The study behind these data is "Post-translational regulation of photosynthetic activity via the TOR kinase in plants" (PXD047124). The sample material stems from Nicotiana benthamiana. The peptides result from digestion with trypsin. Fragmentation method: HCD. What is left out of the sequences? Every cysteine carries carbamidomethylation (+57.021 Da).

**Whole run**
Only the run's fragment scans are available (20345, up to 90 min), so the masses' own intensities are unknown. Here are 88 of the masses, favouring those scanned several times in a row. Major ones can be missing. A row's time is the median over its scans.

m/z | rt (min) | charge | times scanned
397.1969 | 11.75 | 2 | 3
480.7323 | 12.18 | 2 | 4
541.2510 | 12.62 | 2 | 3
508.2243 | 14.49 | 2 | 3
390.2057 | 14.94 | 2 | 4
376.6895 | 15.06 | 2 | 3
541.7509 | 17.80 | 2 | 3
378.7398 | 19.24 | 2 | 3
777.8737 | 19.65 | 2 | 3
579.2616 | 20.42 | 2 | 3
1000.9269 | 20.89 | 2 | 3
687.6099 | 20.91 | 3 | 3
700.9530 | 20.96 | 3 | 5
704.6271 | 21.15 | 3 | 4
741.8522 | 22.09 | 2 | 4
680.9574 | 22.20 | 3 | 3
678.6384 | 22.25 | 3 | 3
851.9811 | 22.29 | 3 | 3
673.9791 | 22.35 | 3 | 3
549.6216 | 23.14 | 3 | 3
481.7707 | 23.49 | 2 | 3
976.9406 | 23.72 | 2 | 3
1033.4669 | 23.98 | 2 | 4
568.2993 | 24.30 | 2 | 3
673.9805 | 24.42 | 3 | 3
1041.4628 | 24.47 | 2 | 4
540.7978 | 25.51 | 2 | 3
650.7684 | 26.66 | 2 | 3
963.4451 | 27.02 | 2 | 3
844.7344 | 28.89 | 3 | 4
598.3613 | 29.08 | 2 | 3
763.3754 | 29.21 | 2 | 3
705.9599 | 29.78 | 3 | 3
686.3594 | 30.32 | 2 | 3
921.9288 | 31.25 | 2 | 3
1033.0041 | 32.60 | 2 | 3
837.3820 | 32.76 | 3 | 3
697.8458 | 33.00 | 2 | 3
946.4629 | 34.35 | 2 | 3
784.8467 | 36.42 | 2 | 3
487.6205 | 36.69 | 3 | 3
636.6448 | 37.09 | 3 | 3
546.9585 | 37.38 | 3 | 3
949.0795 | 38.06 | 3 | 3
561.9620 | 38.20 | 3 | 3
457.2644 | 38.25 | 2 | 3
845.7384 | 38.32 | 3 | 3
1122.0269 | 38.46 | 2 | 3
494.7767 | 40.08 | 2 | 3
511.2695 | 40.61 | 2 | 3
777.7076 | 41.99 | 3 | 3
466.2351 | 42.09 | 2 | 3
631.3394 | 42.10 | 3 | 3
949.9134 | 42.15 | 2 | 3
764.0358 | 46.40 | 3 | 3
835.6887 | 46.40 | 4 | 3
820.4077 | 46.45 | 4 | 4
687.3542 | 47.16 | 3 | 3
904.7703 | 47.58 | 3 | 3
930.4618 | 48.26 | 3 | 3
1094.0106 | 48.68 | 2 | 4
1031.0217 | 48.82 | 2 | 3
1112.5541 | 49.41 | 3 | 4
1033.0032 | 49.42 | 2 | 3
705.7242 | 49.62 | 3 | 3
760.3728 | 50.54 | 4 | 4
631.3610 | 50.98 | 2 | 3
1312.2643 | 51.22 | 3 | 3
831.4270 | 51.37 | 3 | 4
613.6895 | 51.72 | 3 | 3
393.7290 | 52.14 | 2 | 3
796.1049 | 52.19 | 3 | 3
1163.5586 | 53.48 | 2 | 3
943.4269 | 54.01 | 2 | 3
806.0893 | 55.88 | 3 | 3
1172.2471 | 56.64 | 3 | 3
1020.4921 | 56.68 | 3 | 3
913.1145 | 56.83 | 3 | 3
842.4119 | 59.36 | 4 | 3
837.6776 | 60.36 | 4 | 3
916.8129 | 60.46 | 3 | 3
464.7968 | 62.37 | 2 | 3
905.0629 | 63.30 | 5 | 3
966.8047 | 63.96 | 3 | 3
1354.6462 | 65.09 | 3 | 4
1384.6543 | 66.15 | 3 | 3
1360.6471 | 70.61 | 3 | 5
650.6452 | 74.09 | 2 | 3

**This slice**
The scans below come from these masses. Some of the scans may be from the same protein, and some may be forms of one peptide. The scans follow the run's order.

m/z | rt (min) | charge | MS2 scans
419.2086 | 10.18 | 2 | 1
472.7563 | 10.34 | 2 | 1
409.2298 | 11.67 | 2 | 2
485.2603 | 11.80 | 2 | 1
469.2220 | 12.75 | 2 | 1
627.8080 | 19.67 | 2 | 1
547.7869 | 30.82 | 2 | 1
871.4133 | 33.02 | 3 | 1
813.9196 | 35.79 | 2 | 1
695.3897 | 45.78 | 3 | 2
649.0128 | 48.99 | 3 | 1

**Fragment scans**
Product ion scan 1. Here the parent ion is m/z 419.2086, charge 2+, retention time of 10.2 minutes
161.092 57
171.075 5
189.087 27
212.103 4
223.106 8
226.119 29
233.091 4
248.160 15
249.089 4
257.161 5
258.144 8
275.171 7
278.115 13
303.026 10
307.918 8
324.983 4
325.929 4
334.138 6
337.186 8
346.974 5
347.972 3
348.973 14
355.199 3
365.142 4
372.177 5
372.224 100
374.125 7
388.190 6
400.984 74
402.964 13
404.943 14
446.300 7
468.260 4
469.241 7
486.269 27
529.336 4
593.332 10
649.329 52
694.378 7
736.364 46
Fragment assignments: y2+ at 275.171 | y3+ at 372.224 | y4+ at 486.269 | y5+ at 649.329 | y6+ at 736.364 | b2+ at 189.087 | y2-H2O+ at 257.161 | y2-NH3+ at 258.144 | y3-NH3+ at 355.199 | y4-H2O+ at 468.260 | y4-NH3+ at 469.241 | b2-H2O+ at 171.075 | b3-H2O+ at 334.138 | a2+ at 161.092 | int. NP at 212.103 | int. PQ at 226.119 | int. YN at 278.115
Leading candidate: TSYNPQK
Certainty: very strong

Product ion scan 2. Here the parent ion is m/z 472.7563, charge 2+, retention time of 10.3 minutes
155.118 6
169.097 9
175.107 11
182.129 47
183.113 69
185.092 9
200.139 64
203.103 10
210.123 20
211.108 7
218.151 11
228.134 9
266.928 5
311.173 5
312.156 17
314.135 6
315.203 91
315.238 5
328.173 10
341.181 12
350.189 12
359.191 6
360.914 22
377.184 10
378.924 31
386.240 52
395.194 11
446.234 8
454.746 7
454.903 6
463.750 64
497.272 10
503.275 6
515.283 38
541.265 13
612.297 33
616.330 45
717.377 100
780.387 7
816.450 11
Fragment assignments: y2+ at 218.151 | y3+ at 315.203 | y4+ at 386.240 | y5+ at 515.283 | y6+ at 616.330 | y7+ at 717.377 | y7++ at 359.191 | y8+ at 816.450 | b2+ at 228.134 | y5-H2O+ at 497.272 | y7-H2O++ at 350.189 | b2-H2O+ at 210.123 | b2-NH3+ at 211.108 | b3-H2O+ at 311.173 | b3-NH3+ at 312.156 | b5-H2O+ at 541.265 | b6-H2O+ at 612.297 | b8-H2O+ at 780.387 | a2+ at 200.139 | p-H2O++ at 463.750 | int. AP at 169.097 | int. TT-CO at 175.107 | int. TT-H2O at 185.092 | int. TT at 203.103
Leading candidate: QVTTEAPAK
Certainty: very strong

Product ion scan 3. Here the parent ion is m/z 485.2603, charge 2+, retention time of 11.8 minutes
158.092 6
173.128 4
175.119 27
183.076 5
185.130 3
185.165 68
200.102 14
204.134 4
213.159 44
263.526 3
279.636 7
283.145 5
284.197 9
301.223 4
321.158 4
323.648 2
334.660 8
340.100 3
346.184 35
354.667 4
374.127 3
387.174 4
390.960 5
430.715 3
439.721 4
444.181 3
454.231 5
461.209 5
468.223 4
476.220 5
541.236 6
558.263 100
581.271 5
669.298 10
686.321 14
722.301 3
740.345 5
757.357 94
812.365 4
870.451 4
Fragment assignments: y1+ at 175.119 | y3+ at 346.184 | y4+ at 461.209 | y5+ at 558.263 | y5++ at 279.636 | y6+ at 686.321 | y7+ at 757.357 | y8+ at 870.451 | b2+ at 213.159 | b3+ at 284.197 | y1-NH3+ at 158.092 | y4-NH3+ at 444.181 | y5-NH3+ at 541.236 | y6-NH3+ at 669.298 | y6-H2O++ at 334.660 | a2+ at 185.165 | int. IA at 185.130 | int. AQ at 200.102
Leading candidate: VIAQPDGNR
Certainty: very strong

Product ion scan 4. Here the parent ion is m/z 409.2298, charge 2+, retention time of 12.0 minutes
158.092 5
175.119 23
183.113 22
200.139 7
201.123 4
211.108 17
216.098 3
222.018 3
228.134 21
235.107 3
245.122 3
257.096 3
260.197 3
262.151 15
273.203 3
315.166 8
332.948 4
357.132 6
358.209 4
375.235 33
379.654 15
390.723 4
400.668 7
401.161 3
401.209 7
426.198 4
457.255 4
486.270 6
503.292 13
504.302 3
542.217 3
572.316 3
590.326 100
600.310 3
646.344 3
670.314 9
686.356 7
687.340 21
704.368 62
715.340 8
Fragment assignments: y1+ at 175.119 | y2+ at 262.151 | y3+ at 375.235 | y4+ at 503.292 | y5+ at 590.326 | y6+ at 704.368 | b2+ at 228.134 | b3+ at 315.166 | y1-NH3+ at 158.092 | y2-NH3+ at 245.122 | y3-NH3+ at 358.209 | y4-NH3+ at 486.270 | y5-H2O+ at 572.316 | y6-H2O+ at 686.356 | y6-NH3+ at 687.340 | b2-NH3+ at 211.108 | b4-NH3+ at 426.198 | a2+ at 200.139 | int. LS-H2O at 183.113 | int. LS at 201.123 | int. SQ at 216.098
Leading candidate: LNSQLSR
Certainty: very strong

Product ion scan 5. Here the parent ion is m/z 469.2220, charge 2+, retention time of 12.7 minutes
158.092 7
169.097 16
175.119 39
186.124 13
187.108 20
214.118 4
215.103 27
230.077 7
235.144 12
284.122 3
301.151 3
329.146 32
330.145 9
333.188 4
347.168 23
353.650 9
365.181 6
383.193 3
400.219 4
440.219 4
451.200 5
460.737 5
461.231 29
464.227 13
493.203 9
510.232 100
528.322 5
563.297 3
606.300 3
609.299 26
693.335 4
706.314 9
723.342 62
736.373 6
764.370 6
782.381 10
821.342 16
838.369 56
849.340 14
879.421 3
Fragment assignments: y1+ at 175.119 | y3+ at 347.168 | y4+ at 510.232 | y5+ at 609.299 | y6+ at 723.342 | y7+ at 838.369 | b2+ at 215.103 | b3+ at 329.146 | y1-NH3+ at 158.092 | y3-NH3+ at 330.145 | y4-NH3+ at 493.203 | y6-NH3+ at 706.314 | y7-NH3+ at 821.342 | a2+ at 187.108 | a3+ at 301.151 | int. NV-CO at 186.124 | int. NV at 214.118 | int. DN at 230.077
Leading candidate: VDNVYGDR
Certainty: very strong

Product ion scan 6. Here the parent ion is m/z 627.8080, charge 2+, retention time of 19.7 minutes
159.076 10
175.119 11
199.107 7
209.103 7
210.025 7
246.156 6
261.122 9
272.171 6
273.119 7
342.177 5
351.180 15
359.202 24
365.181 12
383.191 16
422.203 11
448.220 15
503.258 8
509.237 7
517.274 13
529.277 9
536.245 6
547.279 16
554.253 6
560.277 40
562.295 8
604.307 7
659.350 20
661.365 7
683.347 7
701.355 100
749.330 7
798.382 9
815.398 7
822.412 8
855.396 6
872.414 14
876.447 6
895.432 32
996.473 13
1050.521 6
Fragment assignments: y1+ at 175.119 | y3+ at 359.202 | y5+ at 517.274 | y6+ at 604.307 | y7+ at 701.355 | y7++ at 351.180 | y8+ at 815.398 | y9+ at 872.414 | b4+ at 383.191 | b6+ at 554.253 | y3-NH3+ at 342.177 | y7-H2O+ at 683.347 | y8-NH3+ at 798.382 | y9-NH3+ at 855.396 | b4-H2O+ at 365.181 | b5-H2O+ at 422.203 | b6-H2O+ at 536.245 | int. GT at 159.076 | int. TP at 199.107 | int. TGN at 273.119
Leading candidate: [Gln->pyro-Glu]-QLGTGNPSGTPSR
Certainty: very strong

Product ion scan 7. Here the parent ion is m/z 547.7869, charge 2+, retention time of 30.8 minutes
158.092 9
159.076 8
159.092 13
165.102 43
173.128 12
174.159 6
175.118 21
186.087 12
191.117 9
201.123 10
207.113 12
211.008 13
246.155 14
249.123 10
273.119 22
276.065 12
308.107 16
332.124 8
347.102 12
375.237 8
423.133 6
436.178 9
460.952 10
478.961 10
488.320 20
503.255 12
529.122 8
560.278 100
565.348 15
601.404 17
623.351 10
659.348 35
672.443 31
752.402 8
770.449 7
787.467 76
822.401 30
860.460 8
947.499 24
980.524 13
Fragment assignments: y1+ at 175.118 | y3+ at 375.237 | y4+ at 488.320 | y5+ at 601.404 | y6+ at 672.443 | y7+ at 787.467 | y8+ at 947.499 | b2+ at 308.107 | b3+ at 423.133 | y1-NH3+ at 158.092 | int. CDA at 347.102
Leading candidate: FCDALISIR
Certainty: very strong

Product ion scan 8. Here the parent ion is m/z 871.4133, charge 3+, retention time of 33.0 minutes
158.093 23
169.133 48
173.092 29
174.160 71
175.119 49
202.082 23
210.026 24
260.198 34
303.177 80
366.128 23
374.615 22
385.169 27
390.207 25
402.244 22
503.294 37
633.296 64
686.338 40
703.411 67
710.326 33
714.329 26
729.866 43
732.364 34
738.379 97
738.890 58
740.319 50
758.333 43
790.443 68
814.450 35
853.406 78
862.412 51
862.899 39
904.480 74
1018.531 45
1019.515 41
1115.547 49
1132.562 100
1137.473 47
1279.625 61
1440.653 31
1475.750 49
Fragment assignments: y1+ at 175.119 | y3+ at 303.177 | y4+ at 402.244 | y5+ at 503.294 | y7+ at 703.411 | y8+ at 790.443 | y9+ at 904.480 | y10+ at 1018.531 | y11+ at 1132.562 | y12+ at 1279.625 | y14+ at 1475.750 | y14++ at 738.379 | b2+ at 202.082 | b11+ at 1137.473 | y1-NH3+ at 158.093 | y11-NH3+ at 1115.547 | y14-NH3++ at 729.866
Leading candidate: NSPFCTTNSGAPVFNNNSSLTVGAR
Certainty: very strong

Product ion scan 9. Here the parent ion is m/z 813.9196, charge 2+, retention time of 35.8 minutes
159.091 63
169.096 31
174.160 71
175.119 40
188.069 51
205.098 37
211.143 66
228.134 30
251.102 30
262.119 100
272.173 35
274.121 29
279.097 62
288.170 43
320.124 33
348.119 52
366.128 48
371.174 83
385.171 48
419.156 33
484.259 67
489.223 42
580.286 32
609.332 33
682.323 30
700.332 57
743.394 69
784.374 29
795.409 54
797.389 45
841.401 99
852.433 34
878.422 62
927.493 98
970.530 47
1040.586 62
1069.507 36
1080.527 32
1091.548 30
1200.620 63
Fragment assignments: y1+ at 175.119 | y9+ at 1040.586 | y10+ at 1200.620 | b6+ at 700.332 | y7-NH3+ at 797.389 | b6-H2O+ at 682.323 | b7-H2O+ at 795.409 | int. PLC at 371.174 | int. PLCL at 484.259
Leading candidate: DTPLCLIPPPQGYR
Certainty: strong

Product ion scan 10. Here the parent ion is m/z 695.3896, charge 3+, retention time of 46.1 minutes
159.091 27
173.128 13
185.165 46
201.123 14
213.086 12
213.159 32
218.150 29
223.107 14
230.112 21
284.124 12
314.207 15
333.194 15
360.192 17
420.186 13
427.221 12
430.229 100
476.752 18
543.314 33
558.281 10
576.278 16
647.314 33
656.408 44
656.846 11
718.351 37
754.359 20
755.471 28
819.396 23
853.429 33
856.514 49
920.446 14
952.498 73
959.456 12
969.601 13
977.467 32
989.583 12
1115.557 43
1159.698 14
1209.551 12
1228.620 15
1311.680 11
Fragment assignments: y2+ at 218.150 | y4+ at 430.229 | y5+ at 543.314 | y6+ at 656.408 | y7+ at 755.471 | y8+ at 856.514 | y9+ at 969.601 | b6+ at 754.359 | b7+ at 853.429 | b7++ at 427.221 | b8+ at 952.498 | b8++ at 476.752 | b9+ at 1115.557 | b9++ at 558.281 | y2-NH3+ at 201.123 | b11-H2O+ at 1311.680 | b11-NH3++ at 656.846 | int. VL-CO at 185.165 | int. PD at 213.086 | int. VL at 213.159 | int. PDA at 284.124 | int. LTV at 314.207 | imm W at 159.091
Leading candidate: WAQRPDVVYLTVLLPDAK
Certainty: very strong

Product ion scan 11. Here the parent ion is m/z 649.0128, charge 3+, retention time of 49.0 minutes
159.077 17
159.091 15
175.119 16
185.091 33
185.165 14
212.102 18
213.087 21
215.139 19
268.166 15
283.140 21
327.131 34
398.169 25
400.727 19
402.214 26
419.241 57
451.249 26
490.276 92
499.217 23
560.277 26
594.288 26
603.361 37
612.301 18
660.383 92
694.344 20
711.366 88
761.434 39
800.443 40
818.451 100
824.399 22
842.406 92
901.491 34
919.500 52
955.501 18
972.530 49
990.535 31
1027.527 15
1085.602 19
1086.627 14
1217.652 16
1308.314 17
Fragment assignments: y1+ at 175.119 | y3+ at 419.241 | y4+ at 490.276 | y5+ at 603.361 | y6+ at 660.383 | y7+ at 761.434 | y8+ at 818.451 | y9+ at 919.500 | y10+ at 990.535 | b2+ at 213.087 | b3+ at 327.131 | b4+ at 398.169 | b5+ at 499.217 | b6+ at 612.301 | b7+ at 711.366 | b8+ at 842.406 | b9+ at 955.501 | y3-NH3+ at 402.214 | y8-H2O+ at 800.443 | y8-H2O++ at 400.727 | y9-H2O+ at 901.491 | y9-H2O++ at 451.249 | y10-H2O+ at 972.530 | y11-H2O+ at 1085.602 | y12-NH3+ at 1217.652 | b6-H2O+ at 594.288 | b7-NH3+ at 694.344 | b8-H2O+ at 824.399 | a2+ at 185.091 | int. TG at 159.077 | int. PN at 212.102 | int. TI at 215.139 | int. PNA at 283.140
Leading candidate: DPNATIVMLATGTGIAPFR
Certainty: very strong

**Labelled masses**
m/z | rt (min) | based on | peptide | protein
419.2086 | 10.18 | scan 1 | TSYNPQK | RIN4
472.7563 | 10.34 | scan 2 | QVTTEAPAK | Ferredoxin--NADP reductase, chloroplastic (A0A1U7XQ91)
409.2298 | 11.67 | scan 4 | LNSQLSR | Methyltransferase (A0A1U7X7I6)
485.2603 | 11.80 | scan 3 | VIAQPDGNR | NbACO2a
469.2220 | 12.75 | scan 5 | VDNVYGDR | Glycine cleavage system P protein (A0A1S3Z4R3)
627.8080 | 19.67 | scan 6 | [Gln->pyro-Glu]-QLGTGNPSGTPSR | RIN4
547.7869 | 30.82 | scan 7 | FCDALISIR | Glycine cleavage system P protein (A0A1S3Z4R3)
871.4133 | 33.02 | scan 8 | NSPFCTTNSGAPVFNNNSSLTVGAR | cat1
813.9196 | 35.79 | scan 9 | DTPLCLIPPPQGYR | Methyltransferase (A0A1U7X7I6)
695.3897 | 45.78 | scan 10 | WAQRPDVVYLTVLLPDAK | Co-chaperone protein p23 (A0A1U7VU22)
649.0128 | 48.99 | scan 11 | DPNATIVMLATGTGIAPFR | a variant or close relative of Ferredoxin--NADP reductase, chloroplastic (A0A1U7XQ91)

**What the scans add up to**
- Scans 1 and 6: 2 peptides of RPM1-interacting protein 4 (RIN4, A0A1P8SF00, Nicotiana benthamiana). These scans cover residues 231-250 of its 262 residues.
- Scans 2 and 11: 2 peptides of Ferredoxin--NADP reductase, chloroplastic (LOC104241035, A0A1U7XQ91, Nicotiana sylvestris) or of its close relatives.
- Scans 4 and 9: 2 peptides of Methyltransferase (LOC104231190, A0A1U7X7I6, Nicotiana sylvestris). These scans cover residues 98-104 and 119-132 of its 599 residues.
- Scans 5 and 7: 2 peptides of Glycine cleavage system P protein (LOC107783010, A0A1S3Z4R3, Nicotiana tabacum). These scans cover residues 949-957 and 1018-1025 of its 1046 residues.